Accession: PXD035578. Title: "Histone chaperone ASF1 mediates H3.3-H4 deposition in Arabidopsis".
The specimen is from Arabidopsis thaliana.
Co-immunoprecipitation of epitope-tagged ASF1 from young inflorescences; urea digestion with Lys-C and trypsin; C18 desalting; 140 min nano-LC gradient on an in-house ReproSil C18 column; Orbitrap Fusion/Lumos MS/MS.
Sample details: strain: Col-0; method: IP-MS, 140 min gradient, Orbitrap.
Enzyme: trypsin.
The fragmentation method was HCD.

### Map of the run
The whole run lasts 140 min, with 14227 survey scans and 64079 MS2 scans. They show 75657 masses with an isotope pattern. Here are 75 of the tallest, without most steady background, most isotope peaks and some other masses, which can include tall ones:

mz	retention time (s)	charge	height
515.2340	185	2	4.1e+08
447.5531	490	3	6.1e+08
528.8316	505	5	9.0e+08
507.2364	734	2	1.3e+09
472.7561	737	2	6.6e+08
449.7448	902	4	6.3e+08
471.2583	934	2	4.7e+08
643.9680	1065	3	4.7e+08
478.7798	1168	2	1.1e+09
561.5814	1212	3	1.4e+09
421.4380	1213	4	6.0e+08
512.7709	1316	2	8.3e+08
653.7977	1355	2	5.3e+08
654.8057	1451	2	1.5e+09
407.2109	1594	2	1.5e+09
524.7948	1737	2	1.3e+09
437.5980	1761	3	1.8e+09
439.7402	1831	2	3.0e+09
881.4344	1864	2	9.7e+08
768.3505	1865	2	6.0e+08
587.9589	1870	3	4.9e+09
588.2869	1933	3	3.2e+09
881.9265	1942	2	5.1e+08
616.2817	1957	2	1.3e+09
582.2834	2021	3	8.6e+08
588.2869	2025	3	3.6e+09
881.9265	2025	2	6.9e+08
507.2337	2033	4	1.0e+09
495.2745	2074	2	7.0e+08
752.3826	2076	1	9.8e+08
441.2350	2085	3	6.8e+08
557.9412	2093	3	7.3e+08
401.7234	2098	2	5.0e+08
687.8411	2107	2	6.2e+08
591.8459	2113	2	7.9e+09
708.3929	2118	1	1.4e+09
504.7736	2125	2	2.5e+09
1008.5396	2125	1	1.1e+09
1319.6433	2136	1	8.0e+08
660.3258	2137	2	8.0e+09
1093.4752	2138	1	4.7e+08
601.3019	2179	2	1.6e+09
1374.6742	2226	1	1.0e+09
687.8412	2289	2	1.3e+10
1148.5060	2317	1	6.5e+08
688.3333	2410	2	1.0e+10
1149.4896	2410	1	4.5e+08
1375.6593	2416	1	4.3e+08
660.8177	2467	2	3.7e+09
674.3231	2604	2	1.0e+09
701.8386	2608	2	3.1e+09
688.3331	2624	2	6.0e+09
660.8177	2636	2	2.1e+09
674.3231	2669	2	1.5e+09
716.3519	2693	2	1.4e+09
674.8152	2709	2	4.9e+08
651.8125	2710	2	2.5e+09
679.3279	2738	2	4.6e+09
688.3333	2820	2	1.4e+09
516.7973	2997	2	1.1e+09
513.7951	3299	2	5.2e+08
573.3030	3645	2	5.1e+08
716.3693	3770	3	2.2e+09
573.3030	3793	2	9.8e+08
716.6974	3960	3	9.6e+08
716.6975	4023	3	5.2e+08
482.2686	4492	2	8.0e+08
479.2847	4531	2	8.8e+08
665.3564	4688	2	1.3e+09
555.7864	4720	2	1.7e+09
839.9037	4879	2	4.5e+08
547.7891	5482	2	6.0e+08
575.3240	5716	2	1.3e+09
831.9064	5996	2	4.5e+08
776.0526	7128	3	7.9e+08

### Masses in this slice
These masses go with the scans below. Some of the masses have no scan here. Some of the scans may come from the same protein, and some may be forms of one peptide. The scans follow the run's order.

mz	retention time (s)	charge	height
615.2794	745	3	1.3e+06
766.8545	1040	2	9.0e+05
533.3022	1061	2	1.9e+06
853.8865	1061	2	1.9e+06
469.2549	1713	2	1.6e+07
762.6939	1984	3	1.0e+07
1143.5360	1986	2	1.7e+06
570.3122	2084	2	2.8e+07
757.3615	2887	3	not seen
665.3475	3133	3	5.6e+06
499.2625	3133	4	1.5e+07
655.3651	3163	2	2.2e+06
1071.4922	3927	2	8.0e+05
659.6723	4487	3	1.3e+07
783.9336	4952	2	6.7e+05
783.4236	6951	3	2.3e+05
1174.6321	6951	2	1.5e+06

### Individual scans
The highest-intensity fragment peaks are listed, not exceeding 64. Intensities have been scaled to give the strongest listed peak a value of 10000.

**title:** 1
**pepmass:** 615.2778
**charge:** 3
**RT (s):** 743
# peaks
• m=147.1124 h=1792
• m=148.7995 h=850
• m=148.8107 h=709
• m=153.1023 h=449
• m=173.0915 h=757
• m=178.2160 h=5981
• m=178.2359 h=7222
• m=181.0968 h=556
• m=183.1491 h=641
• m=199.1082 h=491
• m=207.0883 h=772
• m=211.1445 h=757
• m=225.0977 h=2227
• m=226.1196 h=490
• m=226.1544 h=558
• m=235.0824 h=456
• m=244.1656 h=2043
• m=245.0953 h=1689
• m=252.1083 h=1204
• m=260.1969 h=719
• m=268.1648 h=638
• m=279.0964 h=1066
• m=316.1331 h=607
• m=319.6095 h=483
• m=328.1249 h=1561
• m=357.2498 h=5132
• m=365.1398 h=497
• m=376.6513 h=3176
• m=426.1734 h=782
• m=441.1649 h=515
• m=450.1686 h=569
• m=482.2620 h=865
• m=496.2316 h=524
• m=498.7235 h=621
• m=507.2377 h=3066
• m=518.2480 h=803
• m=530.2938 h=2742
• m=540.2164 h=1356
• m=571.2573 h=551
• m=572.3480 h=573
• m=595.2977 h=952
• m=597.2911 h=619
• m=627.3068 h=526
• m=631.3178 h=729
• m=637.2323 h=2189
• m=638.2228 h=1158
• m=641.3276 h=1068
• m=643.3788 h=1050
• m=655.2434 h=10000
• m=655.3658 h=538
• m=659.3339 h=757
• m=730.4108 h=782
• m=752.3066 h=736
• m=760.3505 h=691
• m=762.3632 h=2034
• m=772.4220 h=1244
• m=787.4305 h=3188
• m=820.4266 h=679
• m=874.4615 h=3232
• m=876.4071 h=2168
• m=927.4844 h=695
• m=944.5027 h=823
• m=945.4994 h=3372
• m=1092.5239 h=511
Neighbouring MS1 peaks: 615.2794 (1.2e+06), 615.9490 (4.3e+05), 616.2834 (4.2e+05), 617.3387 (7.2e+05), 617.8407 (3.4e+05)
Annotated peaks: 147.1124 = y1, 260.1969 = y2, 357.2498 = y3, 643.3788 = y6, 730.4108 = y7, 787.4305 = y8, 874.4615 = y9, 945.4994 = y10, 595.2977 = y12(2+), 225.0977 = b2, 426.1734 = b4, 540.2164 = b5, 655.2434 = b6, 328.1249 = b6(2+), 376.6513 = b7(2+), 450.1686 = b8(2+), 927.4844 = y10-H2O, 207.0883 = b2-H2O, 637.2323 = b6-H2O, 638.2228 = b6-NH3, 319.6095 = b6-NH3(2+), 441.1649 = b8-H2O(2+), 183.1491 = int PL-CO, 211.1445 = int PL, 226.1196 = int QP, 245.0953 = int PM[+15.9949], 316.1331 = int PM[+15.9949]A
Rank 1: HSSNNDPM[+15.9949]ASGSASQPLK
Reliability: 99%
Protein: H15 domain-containing protein (C24_LOCUS13037, A0A5S9XER3)

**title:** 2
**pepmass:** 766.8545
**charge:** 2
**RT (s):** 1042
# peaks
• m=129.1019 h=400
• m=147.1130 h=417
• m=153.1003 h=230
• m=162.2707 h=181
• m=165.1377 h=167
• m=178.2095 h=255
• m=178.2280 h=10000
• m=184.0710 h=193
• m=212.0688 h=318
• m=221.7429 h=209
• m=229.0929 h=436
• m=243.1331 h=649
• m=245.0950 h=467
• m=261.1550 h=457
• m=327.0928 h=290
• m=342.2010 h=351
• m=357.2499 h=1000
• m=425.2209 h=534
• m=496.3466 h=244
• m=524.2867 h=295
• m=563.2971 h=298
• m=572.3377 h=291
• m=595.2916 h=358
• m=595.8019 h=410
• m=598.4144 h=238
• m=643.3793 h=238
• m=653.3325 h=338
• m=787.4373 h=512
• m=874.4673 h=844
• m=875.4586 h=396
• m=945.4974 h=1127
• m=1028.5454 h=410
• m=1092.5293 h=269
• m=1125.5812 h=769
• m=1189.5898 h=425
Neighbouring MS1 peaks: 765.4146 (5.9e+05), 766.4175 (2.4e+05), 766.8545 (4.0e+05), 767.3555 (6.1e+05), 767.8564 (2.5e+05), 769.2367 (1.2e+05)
Relative to scan 1, the neutral mass is about 311.12 Da lighter. Shared peaks include scan 1's y1, y3, y6, y8, y9, y10 and y12(2+). Moved by the same mass: that scan's b5 to 229.0929 (b2 here).
Annotated peaks: 147.1130 = y1, 357.2499 = y3, 572.3377 = y5, 643.3793 = y6, 787.4373 = y8, 874.4673 = y9, 945.4974 = y10, 1092.5293 = y11, 1189.5898 = y12, 595.2916 = y12(2+), 229.0929 = b2, 129.1019 = y1-H2O, 563.2971 = y12-CH4SO(2+), 212.0688 = b2-NH3, 327.0928 = b3-NH3
Rank 1: NNDPM[+15.9949]ASGSASQPLK
Reliability: 99%
Protein: H15 domain-containing protein (C24_LOCUS13037, A0A5S9XER3)

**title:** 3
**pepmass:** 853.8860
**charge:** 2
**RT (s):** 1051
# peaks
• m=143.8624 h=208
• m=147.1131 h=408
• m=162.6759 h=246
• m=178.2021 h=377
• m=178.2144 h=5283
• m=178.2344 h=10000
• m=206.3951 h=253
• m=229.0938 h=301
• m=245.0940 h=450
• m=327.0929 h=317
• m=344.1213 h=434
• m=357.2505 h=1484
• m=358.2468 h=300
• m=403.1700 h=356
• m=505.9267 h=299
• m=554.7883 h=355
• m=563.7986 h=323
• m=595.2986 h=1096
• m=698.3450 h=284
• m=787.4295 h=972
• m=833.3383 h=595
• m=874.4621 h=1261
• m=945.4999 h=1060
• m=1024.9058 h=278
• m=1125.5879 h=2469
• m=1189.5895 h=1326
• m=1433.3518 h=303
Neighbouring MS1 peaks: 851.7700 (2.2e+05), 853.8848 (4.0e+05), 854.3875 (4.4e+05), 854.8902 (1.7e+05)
Compared with scan 1, this peptide measures about 137.05 Da lighter. Recurring here: scan 1's y1, y3, y8, y9, y10 and y12(2+).
Annotated peaks: 147.1131 = y1, 357.2505 = y3, 787.4295 = y8, 874.4621 = y9, 945.4999 = y10, 1189.5895 = y12, 595.2986 = y12(2+), 1125.5879 = y12-CH4SO, 344.1213 = int NND
Rank 1: SSNNDPM[+15.9949]ASGSASQPLK
Reliability: 90%
Protein: H15 domain-containing protein (C24_LOCUS13037, A0A5S9XER3)

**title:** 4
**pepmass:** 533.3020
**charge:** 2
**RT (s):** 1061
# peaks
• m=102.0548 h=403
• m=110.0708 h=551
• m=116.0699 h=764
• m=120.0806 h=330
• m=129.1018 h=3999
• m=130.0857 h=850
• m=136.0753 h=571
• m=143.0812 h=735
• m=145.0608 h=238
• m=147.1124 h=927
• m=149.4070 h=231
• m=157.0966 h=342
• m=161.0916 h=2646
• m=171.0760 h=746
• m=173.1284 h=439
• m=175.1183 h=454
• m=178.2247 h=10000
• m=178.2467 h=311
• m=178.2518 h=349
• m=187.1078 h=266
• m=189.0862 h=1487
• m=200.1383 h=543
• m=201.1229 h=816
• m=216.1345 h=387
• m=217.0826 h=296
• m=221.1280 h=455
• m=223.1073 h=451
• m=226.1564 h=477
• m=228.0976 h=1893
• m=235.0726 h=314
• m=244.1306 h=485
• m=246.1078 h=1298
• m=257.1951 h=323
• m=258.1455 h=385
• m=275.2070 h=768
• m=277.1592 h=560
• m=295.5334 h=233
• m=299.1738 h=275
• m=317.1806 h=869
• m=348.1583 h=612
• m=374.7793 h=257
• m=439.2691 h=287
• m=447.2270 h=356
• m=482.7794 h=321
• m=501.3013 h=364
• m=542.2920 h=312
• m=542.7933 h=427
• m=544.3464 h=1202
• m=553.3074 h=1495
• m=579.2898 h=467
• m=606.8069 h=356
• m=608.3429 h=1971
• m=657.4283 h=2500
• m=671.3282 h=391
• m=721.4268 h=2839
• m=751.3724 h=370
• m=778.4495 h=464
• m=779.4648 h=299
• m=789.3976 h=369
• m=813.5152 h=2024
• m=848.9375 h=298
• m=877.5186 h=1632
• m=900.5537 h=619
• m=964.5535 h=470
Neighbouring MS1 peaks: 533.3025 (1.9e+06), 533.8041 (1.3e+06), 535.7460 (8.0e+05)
Annotated peaks: 147.1124 = y1, 275.2070 = y2, 608.3429 = y5, 721.4268 = y6, 877.5186 = y8, 964.5535 = y9, 482.7794 = y9(2+), 189.0862 = b2, 246.1078 = b3, 129.1018 = y1-H2O, 130.0857 = y1-NH3, 257.1951 = y2-H2O, 544.3464 = y5-CH4SO, 657.4283 = y6-CH4SO, 813.5152 = y8-CH4SO, 900.5537 = y9-CH4SO, 171.0760 = b2-H2O, 228.0976 = b3-H2O, 161.0916 = a2, 501.3013 = prec-CH4SO(2+), 244.1306 = int SGV, 348.1583 = int LSM[+15.9949], 447.2270 = int VLSM[+15.9949]
Rank 1: TSGVLSM[+15.9949]VKK
Reliability: 99%
Protein: H15 domain-containing protein (C24_LOCUS13037, A0A5S9XER3)

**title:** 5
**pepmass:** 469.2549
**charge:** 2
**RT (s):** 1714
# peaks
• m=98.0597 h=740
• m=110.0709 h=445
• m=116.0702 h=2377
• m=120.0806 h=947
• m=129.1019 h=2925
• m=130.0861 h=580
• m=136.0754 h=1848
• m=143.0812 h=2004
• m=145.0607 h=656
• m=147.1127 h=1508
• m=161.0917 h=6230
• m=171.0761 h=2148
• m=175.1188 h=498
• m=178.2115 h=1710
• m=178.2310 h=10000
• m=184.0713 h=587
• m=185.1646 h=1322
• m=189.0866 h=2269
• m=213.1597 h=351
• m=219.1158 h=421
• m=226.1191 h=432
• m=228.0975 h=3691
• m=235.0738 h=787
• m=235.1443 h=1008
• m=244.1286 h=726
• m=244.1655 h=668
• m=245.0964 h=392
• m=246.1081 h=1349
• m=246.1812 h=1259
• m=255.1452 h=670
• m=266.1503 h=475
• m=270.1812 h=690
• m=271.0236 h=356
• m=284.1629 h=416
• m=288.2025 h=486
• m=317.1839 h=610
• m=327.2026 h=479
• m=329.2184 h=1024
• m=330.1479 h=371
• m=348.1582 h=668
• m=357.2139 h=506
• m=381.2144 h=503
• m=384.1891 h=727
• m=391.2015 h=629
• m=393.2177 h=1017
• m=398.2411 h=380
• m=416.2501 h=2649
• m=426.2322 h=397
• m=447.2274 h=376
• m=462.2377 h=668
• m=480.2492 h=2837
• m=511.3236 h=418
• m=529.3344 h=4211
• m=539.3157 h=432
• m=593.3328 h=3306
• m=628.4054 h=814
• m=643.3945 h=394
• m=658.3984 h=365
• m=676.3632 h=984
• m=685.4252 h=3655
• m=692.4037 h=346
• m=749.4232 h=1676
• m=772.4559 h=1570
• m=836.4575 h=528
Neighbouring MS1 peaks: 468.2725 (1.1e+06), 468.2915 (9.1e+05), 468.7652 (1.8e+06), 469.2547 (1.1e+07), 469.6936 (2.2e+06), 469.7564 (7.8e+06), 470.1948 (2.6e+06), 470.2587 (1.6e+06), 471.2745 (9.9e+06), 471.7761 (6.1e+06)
Compared with scan 4, this peptide measures about 128.09 Da lighter. The peaks in common include that scan's b2, b3 and y1. Moved by the same mass: scan 4's y5 to 480.2492 (y4 here), y6 to 593.3328 (y5 here), y8 to 749.4232 (y7 here), y9 to 836.4575 (y8 here).
Annotated peaks: 147.1127 = y1, 246.1812 = y2, 393.2177 = y3, 480.2492 = y4, 593.3328 = y5, 692.4037 = y6, 749.4232 = y7, 836.4575 = y8, 189.0866 = b2, 246.1081 = b3, 129.1019 = y1-H2O, 130.0861 = y1-NH3, 329.2184 = y3-CH4SO, 416.2501 = y4-CH4SO, 462.2377 = y4-H2O, 529.3344 = y5-CH4SO, 628.4054 = y6-CH4SO, 685.4252 = y7-CH4SO, 772.4559 = y8-CH4SO, 171.0761 = b2-H2O, 228.0975 = b3-H2O, 161.0917 = a2, 226.1191 = int SGV-H2O, 244.1286 = int SGV, 270.1812 = int GVL, 330.1479 = int LSM[+15.9949]-H2O, 348.1582 = int LSM[+15.9949], 357.2139 = int SGVL, 447.2274 = int VLSM[+15.9949]
Rank 1: TSGVLSM[+15.9949]VK
Reliability: 99%
Protein: H15 domain-containing protein (C24_LOCUS13037, A0A5S9XER3)

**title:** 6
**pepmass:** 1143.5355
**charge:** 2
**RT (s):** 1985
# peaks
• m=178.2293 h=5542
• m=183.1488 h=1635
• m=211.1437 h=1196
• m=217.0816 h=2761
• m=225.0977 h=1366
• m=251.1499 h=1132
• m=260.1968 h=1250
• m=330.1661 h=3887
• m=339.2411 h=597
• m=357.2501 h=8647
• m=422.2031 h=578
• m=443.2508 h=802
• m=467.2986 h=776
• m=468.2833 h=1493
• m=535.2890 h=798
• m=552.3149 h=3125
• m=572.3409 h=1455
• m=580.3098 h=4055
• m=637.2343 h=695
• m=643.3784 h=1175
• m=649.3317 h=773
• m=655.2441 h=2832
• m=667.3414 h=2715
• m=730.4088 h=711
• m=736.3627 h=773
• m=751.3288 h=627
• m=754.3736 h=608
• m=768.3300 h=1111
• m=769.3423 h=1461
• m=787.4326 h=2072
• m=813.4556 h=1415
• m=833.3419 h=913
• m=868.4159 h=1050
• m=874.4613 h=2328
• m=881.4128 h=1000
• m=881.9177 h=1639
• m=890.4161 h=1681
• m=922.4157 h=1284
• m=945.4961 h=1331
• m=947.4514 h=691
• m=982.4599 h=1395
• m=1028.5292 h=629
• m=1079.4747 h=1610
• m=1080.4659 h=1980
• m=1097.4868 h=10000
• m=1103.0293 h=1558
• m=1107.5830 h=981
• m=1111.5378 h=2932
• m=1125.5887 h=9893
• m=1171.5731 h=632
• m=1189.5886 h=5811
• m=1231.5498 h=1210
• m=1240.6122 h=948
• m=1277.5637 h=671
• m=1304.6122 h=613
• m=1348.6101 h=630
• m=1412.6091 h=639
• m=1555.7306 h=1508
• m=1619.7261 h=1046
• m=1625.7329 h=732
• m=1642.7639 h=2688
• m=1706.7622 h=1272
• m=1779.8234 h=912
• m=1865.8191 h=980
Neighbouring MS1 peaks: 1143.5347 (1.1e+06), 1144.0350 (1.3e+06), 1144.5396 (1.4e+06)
Against scan 1, this peptide measures about 442.24 Da heavier. Shared peaks include scan 1's y2, y3, y6, y7, y8, y9 and y10. Moved by the same mass: that scan's b2 to 667.3414 (b6 here), b4 to 868.4159 (b8 here), b5 to 982.4599 (b9 here), b6 to 1097.4868 (b10 here).
Annotated peaks: 260.1968 = y2, 357.2501 = y3, 572.3409 = y5, 643.3784 = y6, 730.4088 = y7, 787.4326 = y8, 874.4613 = y9, 945.4961 = y10, 1189.5886 = y12, 1304.6122 = y13, 1619.7261 = y16, 1706.7622 = y17, 922.4157 = y18(2+), 217.0816 = b2, 330.1661 = b3, 443.2508 = b4, 580.3098 = b5, 667.3414 = b6, 754.3736 = b7, 868.4159 = b8, 982.4599 = b9, 1097.4868 = b10, 1412.6091 = b13, 339.2411 = y3-H2O, 467.2986 = y4-H2O, 468.2833 = y4-NH3, 1125.5887 = y12-CH4SO, 1171.5731 = y12-H2O, 1240.6122 = y13-CH4SO, 1555.7306 = y16-CH4SO, 1642.7639 = y17-CH4SO, 1779.8234 = y18-CH4SO, 890.4161 = y18-CH4SO(2+), 649.3317 = b6-H2O, 736.3627 = b7-H2O, 1079.4747 = b10-H2O, 1080.4659 = b10-NH3, 1348.6101 = b13-CH4SO, 1865.8191 = b19-CH4SO, 552.3149 = a5, 1111.5378 = prec-CH4SO(2+), 183.1488 = int PL-CO, 211.1437 = int PL, 225.0977 = int HS, 251.1499 = int LH
Rank 1: SEILHSSNNDPM[+15.9949]ASGSASQPLK
Reliability: 99%
Protein: H15 domain-containing protein (C24_LOCUS13037, A0A5S9XER3)

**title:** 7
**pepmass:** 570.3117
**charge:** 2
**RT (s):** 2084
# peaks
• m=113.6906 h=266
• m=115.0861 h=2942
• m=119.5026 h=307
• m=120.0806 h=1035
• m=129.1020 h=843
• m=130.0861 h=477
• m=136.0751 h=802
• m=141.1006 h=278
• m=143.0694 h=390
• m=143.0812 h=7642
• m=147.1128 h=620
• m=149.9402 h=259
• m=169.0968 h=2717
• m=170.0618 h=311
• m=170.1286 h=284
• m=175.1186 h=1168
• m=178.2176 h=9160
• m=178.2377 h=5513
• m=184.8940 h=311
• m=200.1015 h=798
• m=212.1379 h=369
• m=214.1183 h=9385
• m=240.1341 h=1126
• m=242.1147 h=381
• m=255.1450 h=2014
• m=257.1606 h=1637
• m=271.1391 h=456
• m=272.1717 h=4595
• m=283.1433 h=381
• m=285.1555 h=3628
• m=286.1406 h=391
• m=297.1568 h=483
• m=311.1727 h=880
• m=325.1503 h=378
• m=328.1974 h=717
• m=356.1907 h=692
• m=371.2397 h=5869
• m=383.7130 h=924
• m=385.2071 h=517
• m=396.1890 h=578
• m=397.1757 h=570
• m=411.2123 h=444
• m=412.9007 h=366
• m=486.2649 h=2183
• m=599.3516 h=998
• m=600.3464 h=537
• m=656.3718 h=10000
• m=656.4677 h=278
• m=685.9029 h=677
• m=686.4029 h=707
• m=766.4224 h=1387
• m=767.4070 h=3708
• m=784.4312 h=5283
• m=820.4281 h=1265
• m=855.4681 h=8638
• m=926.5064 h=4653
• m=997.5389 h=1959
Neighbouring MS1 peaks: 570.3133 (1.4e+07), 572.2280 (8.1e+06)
Annotated peaks: 175.1186 = y1, 272.1717 = y2, 371.2397 = y3, 486.2649 = y4, 599.3516 = y5, 656.3718 = y6, 784.4312 = y7, 855.4681 = y8, 926.5064 = y9, 997.5389 = y10, 143.0812 = b2, 214.1183 = b3, 285.1555 = b4, 356.1907 = b5, 255.1450 = y2-NH3, 766.4224 = y7-H2O, 767.4070 = y7-NH3, 383.7130 = y7-H2O(2+), 115.0861 = a2, 257.1606 = a4, 328.1974 = a5, 200.1015 = int AQ, 271.1391 = int AAQ, 286.1406 = int GLD, 385.2071 = int GLDV
Rank 1: AAAAAQGLDVPR
Reliability: 99%
Protein: H15 domain-containing protein (C24_LOCUS13037, A0A5S9XER3)

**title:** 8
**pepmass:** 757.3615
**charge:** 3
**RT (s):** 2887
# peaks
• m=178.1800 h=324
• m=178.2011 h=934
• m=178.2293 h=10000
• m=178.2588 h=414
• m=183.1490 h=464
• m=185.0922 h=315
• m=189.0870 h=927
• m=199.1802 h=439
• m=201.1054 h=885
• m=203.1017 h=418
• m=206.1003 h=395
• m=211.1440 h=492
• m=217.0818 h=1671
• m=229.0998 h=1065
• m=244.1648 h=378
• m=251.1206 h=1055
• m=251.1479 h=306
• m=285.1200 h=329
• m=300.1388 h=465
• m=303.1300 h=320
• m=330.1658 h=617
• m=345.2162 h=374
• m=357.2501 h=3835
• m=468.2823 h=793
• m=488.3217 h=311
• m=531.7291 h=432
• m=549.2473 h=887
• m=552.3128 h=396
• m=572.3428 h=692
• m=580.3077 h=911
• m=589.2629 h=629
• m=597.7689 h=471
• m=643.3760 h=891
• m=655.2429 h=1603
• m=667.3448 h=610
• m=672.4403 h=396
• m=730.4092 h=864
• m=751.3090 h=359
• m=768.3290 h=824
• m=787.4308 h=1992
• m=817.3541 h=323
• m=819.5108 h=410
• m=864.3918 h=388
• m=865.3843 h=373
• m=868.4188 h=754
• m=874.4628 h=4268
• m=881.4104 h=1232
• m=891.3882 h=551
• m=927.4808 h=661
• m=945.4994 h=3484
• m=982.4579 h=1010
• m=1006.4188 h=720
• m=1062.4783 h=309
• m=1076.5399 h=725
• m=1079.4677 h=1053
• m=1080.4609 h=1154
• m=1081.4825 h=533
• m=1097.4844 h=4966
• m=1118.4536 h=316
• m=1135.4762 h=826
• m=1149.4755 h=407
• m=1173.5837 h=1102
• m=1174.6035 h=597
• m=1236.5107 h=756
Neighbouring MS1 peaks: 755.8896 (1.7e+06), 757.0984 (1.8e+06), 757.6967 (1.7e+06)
Compared with scan 6, the neutral mass is about 15.99 Da lighter. Recurring here: that scan's b10, y3, y5, y6, y7, y8, y9 and y10. Moved by the same mass: that scan's y12 to 1173.5837.
Annotated peaks: 357.2501 = y3, 572.3428 = y5, 643.3760 = y6, 730.4092 = y7, 787.4308 = y8, 874.4628 = y9, 945.4994 = y10, 1076.5399 = y11, 1173.5837 = y12, 217.0818 = b2, 330.1658 = b3, 580.3077 = b5, 667.3448 = b6, 868.4188 = b8, 982.4579 = b9, 1097.4844 = b10, 549.2473 = b10(2+), 597.7689 = b11(2+), 1062.4783 = b21(2+), 468.2823 = y4-NH3, 927.4808 = y10-H2O, 1079.4677 = b10-H2O, 1080.4609 = b10-NH3, 589.2629 = b11-NH3(2+), 189.0870 = a2, 552.3128 = a5, 183.1490 = int PL-CO, 201.1054 = int PM-CO, 211.1440 = int PL, 229.0998 = int PM, 251.1479 = int LH, 300.1388 = int PMA, 303.1300 = int ASGS
Rank 1: SEILHSSNNDPMASGSASQPLK
Reliability: 99%
Protein: H15 domain-containing protein (C24_LOCUS13037, A0A5S9XER3)

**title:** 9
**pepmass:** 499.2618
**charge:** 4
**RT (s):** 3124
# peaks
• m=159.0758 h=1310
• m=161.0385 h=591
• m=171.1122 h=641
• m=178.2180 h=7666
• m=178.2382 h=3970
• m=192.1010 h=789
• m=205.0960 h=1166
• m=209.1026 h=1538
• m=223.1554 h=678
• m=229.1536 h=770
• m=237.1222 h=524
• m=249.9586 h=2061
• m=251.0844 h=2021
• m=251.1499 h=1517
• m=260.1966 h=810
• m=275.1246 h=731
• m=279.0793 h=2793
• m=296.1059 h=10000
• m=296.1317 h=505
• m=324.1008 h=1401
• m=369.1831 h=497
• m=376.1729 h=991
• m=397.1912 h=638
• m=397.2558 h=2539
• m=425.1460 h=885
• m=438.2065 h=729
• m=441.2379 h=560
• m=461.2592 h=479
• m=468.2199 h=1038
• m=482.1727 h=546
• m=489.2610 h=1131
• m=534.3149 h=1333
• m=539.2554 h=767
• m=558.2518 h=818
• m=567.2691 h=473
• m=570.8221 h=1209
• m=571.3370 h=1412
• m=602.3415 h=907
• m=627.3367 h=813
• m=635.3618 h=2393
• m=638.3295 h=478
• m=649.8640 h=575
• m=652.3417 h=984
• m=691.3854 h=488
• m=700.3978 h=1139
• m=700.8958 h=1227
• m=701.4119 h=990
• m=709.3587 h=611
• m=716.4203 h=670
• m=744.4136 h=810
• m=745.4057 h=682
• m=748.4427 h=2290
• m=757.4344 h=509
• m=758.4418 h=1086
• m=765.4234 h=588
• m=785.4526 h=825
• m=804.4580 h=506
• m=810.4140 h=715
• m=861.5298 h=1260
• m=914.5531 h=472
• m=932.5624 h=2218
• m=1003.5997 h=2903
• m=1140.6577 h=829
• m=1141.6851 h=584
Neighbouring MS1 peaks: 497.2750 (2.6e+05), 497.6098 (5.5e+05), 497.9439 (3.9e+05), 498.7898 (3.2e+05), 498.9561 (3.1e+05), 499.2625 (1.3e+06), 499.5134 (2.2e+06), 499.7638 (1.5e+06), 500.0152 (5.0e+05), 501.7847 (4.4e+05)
Annotated peaks: 260.1966 = y2, 397.2558 = y3, 534.3149 = y4, 635.3618 = y5, 748.4427 = y6, 861.5298 = y7, 932.5624 = y8, 1003.5997 = y9, 1140.6577 = y10, 649.8640 = y12(2+), 700.3978 = y13(2+), 785.4526 = y15(2+), 324.1008 = b2, 425.1460 = b3, 482.1727 = b4, 914.5531 = y8-H2O, 691.3854 = y13-H2O(2+), 558.2518 = b11-H2O(2+), 296.1059 = a2, 376.1729 = int THH, 700.8958 = y13(2+) isotope
Rank 1: C[+57.0215]YTGLTSAHAALLTHHLK
Reliability: 99%
Protein: H15 domain-containing protein (C24_LOCUS13037, A0A5S9XER3)

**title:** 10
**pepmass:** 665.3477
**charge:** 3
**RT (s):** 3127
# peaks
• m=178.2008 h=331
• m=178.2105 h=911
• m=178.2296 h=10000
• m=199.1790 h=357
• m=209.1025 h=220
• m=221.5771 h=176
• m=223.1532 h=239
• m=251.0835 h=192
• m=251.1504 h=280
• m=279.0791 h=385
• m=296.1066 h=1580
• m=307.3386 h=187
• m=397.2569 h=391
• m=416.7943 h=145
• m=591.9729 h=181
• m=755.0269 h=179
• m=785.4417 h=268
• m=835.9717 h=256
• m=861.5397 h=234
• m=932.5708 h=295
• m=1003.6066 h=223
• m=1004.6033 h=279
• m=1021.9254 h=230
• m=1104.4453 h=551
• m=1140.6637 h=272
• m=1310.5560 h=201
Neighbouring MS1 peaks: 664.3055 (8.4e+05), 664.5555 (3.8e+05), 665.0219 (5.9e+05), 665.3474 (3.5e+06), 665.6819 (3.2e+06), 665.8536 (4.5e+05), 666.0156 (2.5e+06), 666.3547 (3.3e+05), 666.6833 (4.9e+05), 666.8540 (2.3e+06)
Same neutral mass as scan 9, in a different charge state and at about the same time. Shared peaks include scan 9's y3, y7, y8, y9, y10 and y15(2+).
Annotated peaks: 397.2569 = y3, 861.5397 = y7, 932.5708 = y8, 1003.6066 = y9, 1140.6637 = y10, 785.4417 = y15(2+), 835.9717 = y16(2+), 296.1066 = a2, 1004.6033 = y9 isotope
Rank 1: C[+57.0215]YTGLTSAHAALLTHHLK
Reliability: 90%
Protein: H15 domain-containing protein (C24_LOCUS13037, A0A5S9XER3)

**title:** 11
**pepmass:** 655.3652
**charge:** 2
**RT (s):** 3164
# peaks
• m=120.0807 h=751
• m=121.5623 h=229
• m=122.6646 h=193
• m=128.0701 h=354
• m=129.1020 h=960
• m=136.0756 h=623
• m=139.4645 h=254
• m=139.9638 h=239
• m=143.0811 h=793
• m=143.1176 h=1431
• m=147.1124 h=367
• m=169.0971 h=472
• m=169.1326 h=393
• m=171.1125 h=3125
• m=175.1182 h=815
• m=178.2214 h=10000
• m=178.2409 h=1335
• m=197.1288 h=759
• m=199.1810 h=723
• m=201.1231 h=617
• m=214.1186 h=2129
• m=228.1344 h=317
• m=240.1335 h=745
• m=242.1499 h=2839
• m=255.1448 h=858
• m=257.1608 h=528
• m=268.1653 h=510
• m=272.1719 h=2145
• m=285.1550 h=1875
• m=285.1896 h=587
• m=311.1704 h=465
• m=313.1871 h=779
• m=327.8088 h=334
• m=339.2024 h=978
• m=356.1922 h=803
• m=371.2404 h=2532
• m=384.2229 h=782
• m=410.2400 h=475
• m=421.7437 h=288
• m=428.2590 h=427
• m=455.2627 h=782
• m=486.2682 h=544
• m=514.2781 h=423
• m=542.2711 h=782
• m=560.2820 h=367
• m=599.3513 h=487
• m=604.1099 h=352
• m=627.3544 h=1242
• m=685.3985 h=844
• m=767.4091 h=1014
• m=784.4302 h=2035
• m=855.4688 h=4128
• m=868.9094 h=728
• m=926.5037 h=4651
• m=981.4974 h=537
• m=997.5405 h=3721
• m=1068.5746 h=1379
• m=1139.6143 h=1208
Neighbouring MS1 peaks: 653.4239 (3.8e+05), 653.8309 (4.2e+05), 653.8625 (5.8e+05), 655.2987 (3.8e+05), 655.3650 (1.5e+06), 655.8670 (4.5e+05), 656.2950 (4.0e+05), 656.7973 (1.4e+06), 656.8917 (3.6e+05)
Relative to scan 7, this peptide measures about 170.11 Da heavier. Recurring here: that scan's y2, y3, y4, y5, y7, y8, y9 and y10. Moved by the same mass: scan 7's b2 to 313.1871 (b4 here), b3 to 384.2229 (b5 here), b4 to 455.2627 (b6 here).
Annotated peaks: 175.1182 = y1, 272.1719 = y2, 371.2404 = y3, 486.2682 = y4, 599.3513 = y5, 784.4302 = y7, 855.4688 = y8, 926.5037 = y9, 997.5405 = y10, 1068.5746 = y11, 1139.6143 = y12, 171.1125 = b2, 242.1499 = b3, 313.1871 = b4, 384.2229 = b5, 455.2627 = b6, 255.1448 = y2-NH3, 767.4091 = y7-NH3, 143.1176 = a2, 285.1896 = a4, 143.0811 = int AA, 169.1326 = int VP-CO, 197.1288 = int VP, 214.1186 = int AAA, 285.1550 = int AAAA
Rank 1: VAAAAAAQGLDVPR
Reliability: 99%
Protein: H15 domain-containing protein (C24_LOCUS13037, A0A5S9XER3)

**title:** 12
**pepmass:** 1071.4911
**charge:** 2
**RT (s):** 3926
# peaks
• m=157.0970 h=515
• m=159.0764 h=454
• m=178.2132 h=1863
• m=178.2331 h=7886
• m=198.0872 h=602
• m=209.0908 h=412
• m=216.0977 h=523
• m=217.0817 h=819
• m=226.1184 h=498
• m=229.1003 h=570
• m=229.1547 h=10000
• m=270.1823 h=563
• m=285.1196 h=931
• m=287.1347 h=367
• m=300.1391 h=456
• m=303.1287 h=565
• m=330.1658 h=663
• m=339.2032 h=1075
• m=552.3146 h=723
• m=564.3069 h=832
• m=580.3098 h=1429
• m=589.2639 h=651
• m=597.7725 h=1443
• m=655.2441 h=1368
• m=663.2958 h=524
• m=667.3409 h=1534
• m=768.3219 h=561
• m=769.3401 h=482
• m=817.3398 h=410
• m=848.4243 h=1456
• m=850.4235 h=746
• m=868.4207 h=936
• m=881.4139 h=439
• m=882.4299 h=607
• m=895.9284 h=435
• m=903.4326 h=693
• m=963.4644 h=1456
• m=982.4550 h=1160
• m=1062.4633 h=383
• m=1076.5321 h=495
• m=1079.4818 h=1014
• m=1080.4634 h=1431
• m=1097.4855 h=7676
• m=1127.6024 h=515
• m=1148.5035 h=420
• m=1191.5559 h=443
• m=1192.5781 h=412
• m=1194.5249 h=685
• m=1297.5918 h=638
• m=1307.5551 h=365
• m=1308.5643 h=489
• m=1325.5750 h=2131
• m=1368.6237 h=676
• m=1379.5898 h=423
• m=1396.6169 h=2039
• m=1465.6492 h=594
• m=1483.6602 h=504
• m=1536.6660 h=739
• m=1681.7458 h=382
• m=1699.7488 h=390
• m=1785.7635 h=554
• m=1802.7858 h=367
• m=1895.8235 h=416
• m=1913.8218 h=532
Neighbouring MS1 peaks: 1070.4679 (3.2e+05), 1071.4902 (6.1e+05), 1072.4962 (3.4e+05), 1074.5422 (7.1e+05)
Relative to scan 8, the neutral mass is about 128.10 Da lighter. Recurring here: scan 8's b2, b3, b5, b6, b8, b9, b10 and b11(2+). Moved by the same mass: that scan's y3 to 229.1547 (y2 here).
Annotated peaks: 229.1547 = y2, 1699.7488 = y17, 963.4644 = y19(2+), 217.0817 = b2, 330.1658 = b3, 580.3098 = b5, 667.3409 = b6, 868.4207 = b8, 982.4550 = b9, 1097.4855 = b10, 1194.5249 = b11, 597.7725 = b11(2+), 1325.5750 = b12, 663.2958 = b12(2+), 1396.6169 = b13, 1483.6602 = b14, 1785.7635 = b18, 1913.8218 = b19, 339.2032 = y3-H2O, 1079.4818 = b10-H2O, 1080.4634 = b10-NH3, 589.2639 = b11-NH3(2+), 1307.5551 = b12-H2O, 1308.5643 = b12-NH3, 1379.5898 = b13-NH3, 1465.6492 = b14-H2O, 1681.7458 = b17-NH3, 1895.8235 = b19-H2O, 552.3146 = a5, 1297.5918 = a12, 1368.6237 = a13, 159.0764 = int AS, 198.0872 = int SQ-H2O, 216.0977 = int SQ, 226.1184 = int QP, 229.1003 = int PM, 287.1347 = int ASQ, 300.1391 = int PMA, 303.1287 = int ASGS
Rank 1: SEILHSSNNDPMASGSASQPL
Reliability: 99%
Protein: H15 domain-containing protein (C24_LOCUS13037, A0A5S9XER3)

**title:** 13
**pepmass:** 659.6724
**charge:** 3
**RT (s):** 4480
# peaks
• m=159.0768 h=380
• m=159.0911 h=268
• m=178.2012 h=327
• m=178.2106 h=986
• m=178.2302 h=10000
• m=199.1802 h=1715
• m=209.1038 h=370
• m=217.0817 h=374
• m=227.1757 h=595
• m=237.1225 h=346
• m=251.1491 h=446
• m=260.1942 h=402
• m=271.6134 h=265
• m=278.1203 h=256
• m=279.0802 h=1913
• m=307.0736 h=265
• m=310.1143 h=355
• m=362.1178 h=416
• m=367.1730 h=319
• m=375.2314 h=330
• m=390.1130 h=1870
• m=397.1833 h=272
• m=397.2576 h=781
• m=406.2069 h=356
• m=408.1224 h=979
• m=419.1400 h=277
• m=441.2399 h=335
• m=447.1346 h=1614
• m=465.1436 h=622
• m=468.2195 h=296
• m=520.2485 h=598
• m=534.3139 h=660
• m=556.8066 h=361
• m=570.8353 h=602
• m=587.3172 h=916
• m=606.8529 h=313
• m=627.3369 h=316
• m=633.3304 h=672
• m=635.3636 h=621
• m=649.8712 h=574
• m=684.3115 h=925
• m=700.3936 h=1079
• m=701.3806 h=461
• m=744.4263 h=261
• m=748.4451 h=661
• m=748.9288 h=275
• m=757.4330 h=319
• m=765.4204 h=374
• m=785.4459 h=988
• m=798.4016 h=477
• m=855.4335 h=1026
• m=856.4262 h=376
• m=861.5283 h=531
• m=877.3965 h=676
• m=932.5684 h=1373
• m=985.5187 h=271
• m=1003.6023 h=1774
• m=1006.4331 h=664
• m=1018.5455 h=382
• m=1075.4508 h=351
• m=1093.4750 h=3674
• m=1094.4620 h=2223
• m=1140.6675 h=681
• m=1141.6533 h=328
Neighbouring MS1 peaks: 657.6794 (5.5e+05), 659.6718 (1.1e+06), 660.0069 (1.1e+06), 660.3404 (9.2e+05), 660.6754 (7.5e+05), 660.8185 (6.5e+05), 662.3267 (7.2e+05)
Against scan 9, the neutral mass is about 17.02 Da lighter. The peaks in common include scan 9's y6, y7, y8, y9, y10, y12(2+), y13(2+) and y15(2+). Shifted by that mass: that scan's b2 to 307.0736, b3 to 408.1224, b4 to 465.1436.
Annotated peaks: 260.1942 = y2, 397.2576 = y3, 534.3139 = y4, 635.3636 = y5, 748.4451 = y6, 861.5283 = y7, 932.5684 = y8, 1003.6023 = y9, 1140.6675 = y10, 570.8353 = y10(2+), 649.8712 = y12(2+), 700.3936 = y13(2+), 785.4459 = y15(2+), 307.0736 = b2, 408.1224 = b3, 465.1436 = b4, 390.1130 = b3-H2O, 447.1346 = b4-H2O, 279.0802 = a2, 367.1730 = int SAHA, 397.1833 = int TSAH
Rank 1: C[+39.9949]YTGLTSAHAALLTHHLK
Reliability: 75%
Other contenders: something unlisted (prob. 25%)
Protein: H15 domain-containing protein (C24_LOCUS13037, A0A5S9XER3), if the peptide is right

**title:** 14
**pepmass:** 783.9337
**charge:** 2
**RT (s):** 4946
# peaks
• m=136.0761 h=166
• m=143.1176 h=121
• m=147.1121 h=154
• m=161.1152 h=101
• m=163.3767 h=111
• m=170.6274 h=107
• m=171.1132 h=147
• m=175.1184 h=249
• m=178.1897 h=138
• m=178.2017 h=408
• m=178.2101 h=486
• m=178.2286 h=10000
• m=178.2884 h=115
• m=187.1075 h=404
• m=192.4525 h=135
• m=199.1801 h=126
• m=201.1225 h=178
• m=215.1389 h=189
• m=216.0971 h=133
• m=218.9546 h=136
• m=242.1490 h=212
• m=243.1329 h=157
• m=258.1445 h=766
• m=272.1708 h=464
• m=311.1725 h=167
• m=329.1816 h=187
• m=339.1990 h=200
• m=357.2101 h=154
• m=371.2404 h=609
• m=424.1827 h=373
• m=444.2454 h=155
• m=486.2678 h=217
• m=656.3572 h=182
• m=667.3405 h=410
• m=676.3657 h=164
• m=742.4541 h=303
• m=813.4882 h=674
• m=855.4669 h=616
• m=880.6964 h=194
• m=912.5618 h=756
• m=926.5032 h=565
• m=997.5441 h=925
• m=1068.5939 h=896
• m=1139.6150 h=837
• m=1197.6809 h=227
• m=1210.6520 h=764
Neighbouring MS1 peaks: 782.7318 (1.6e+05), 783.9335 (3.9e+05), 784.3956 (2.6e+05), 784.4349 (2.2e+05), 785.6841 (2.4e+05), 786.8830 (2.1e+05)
Compared with scan 11, the neutral mass is about 257.14 Da heavier. Shared peaks include scan 11's y1, y2, y3, y4, y8, y9, y10 and y12.
Annotated peaks: 175.1184 = y1, 272.1708 = y2, 371.2404 = y3, 486.2678 = y4, 855.4669 = y8, 926.5032 = y9, 997.5441 = y10, 1139.6150 = y12, 1210.6520 = y13, 187.1075 = b2, 258.1445 = b3, 357.2101 = b4, 339.1990 = b4-H2O, 242.1490 = int AVA
Rank 1: SVAVAAAAAAQGLDVPR
Reliability: 99%
Protein: H15 domain-containing protein (C24_LOCUS13037, A0A5S9XER3)

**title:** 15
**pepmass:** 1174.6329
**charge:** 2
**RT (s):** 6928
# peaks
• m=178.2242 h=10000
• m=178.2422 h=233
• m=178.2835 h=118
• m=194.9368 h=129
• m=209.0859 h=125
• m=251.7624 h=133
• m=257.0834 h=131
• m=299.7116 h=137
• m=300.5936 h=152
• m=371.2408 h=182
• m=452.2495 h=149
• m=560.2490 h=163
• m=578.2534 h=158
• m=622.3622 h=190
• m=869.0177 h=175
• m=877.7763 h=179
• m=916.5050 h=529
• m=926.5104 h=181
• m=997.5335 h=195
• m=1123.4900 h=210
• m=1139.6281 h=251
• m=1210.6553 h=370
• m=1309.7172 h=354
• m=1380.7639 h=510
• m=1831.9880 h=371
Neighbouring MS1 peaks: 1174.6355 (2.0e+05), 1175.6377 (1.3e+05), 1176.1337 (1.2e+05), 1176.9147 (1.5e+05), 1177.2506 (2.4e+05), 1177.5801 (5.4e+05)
Compared with scan 14, this peptide measures about 781.40 Da heavier. The peaks in common include that scan's y3, y9, y10, y12 and y13.
Annotated peaks: 371.2408 = y3, 926.5104 = y9, 997.5335 = y10, 1139.6281 = y12, 1210.6553 = y13, 1309.7172 = y14, 1380.7639 = y15, 1831.9880 = y20, 916.5050 = y20(2+)
Rank 1: IAGSSTPPASVAVAAAAAAQGLDVPR
Reliability: 90%
Protein: H15 domain-containing protein (C24_LOCUS13037, A0A5S9XER3)

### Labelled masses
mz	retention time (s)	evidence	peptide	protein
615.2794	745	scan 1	HSSNNDPM[+15.9949]ASGSASQPLK	H15 domain-containing protein (A0A5S9XER3)
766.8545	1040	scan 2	NNDPM[+15.9949]ASGSASQPLK	H15 domain-containing protein (A0A5S9XER3)
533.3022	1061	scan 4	TSGVLSM[+15.9949]VKK	H15 domain-containing protein (A0A5S9XER3)
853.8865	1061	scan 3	SSNNDPM[+15.9949]ASGSASQPLK	H15 domain-containing protein (A0A5S9XER3)
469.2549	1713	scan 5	TSGVLSM[+15.9949]VK	H15 domain-containing protein (A0A5S9XER3)
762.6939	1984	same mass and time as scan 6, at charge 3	SEILHSSNNDPM[+15.9949]ASGSASQPLK	H15 domain-containing protein (A0A5S9XER3)
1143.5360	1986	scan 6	SEILHSSNNDPM[+15.9949]ASGSASQPLK	H15 domain-containing protein (A0A5S9XER3)
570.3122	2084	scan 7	AAAAAQGLDVPR	H15 domain-containing protein (A0A5S9XER3)
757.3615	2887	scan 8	SEILHSSNNDPMASGSASQPLK	H15 domain-containing protein (A0A5S9XER3)
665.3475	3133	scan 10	C[+57.0215]YTGLTSAHAALLTHHLK	H15 domain-containing protein (A0A5S9XER3)
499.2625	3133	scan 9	C[+57.0215]YTGLTSAHAALLTHHLK	H15 domain-containing protein (A0A5S9XER3)
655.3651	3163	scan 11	VAAAAAAQGLDVPR	H15 domain-containing protein (A0A5S9XER3)
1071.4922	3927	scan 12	SEILHSSNNDPMASGSASQPL	H15 domain-containing protein (A0A5S9XER3)
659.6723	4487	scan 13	C[+39.9949]YTGLTSAHAALLTHHLK (uncertain)	H15 domain-containing protein (A0A5S9XER3), if the peptide is right
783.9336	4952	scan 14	SVAVAAAAAAQGLDVPR	H15 domain-containing protein (A0A5S9XER3)
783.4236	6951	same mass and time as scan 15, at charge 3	IAGSSTPPASVAVAAAAAAQGLDVPR	H15 domain-containing protein (A0A5S9XER3)
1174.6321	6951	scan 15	IAGSSTPPASVAVAAAAAAQGLDVPR	H15 domain-containing protein (A0A5S9XER3)

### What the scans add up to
- Scans 1, 2, 3, 4, 5, 6, 7, 8, 9, 10, 11, 12, 14 and 15: 12 peptides of H15 domain-containing protein (C24_LOCUS13037, A0A5S9XER3). These scans cover residues 97-114, 118-127 and 131-178 of its 480 residues. Scan 13 may belong here too.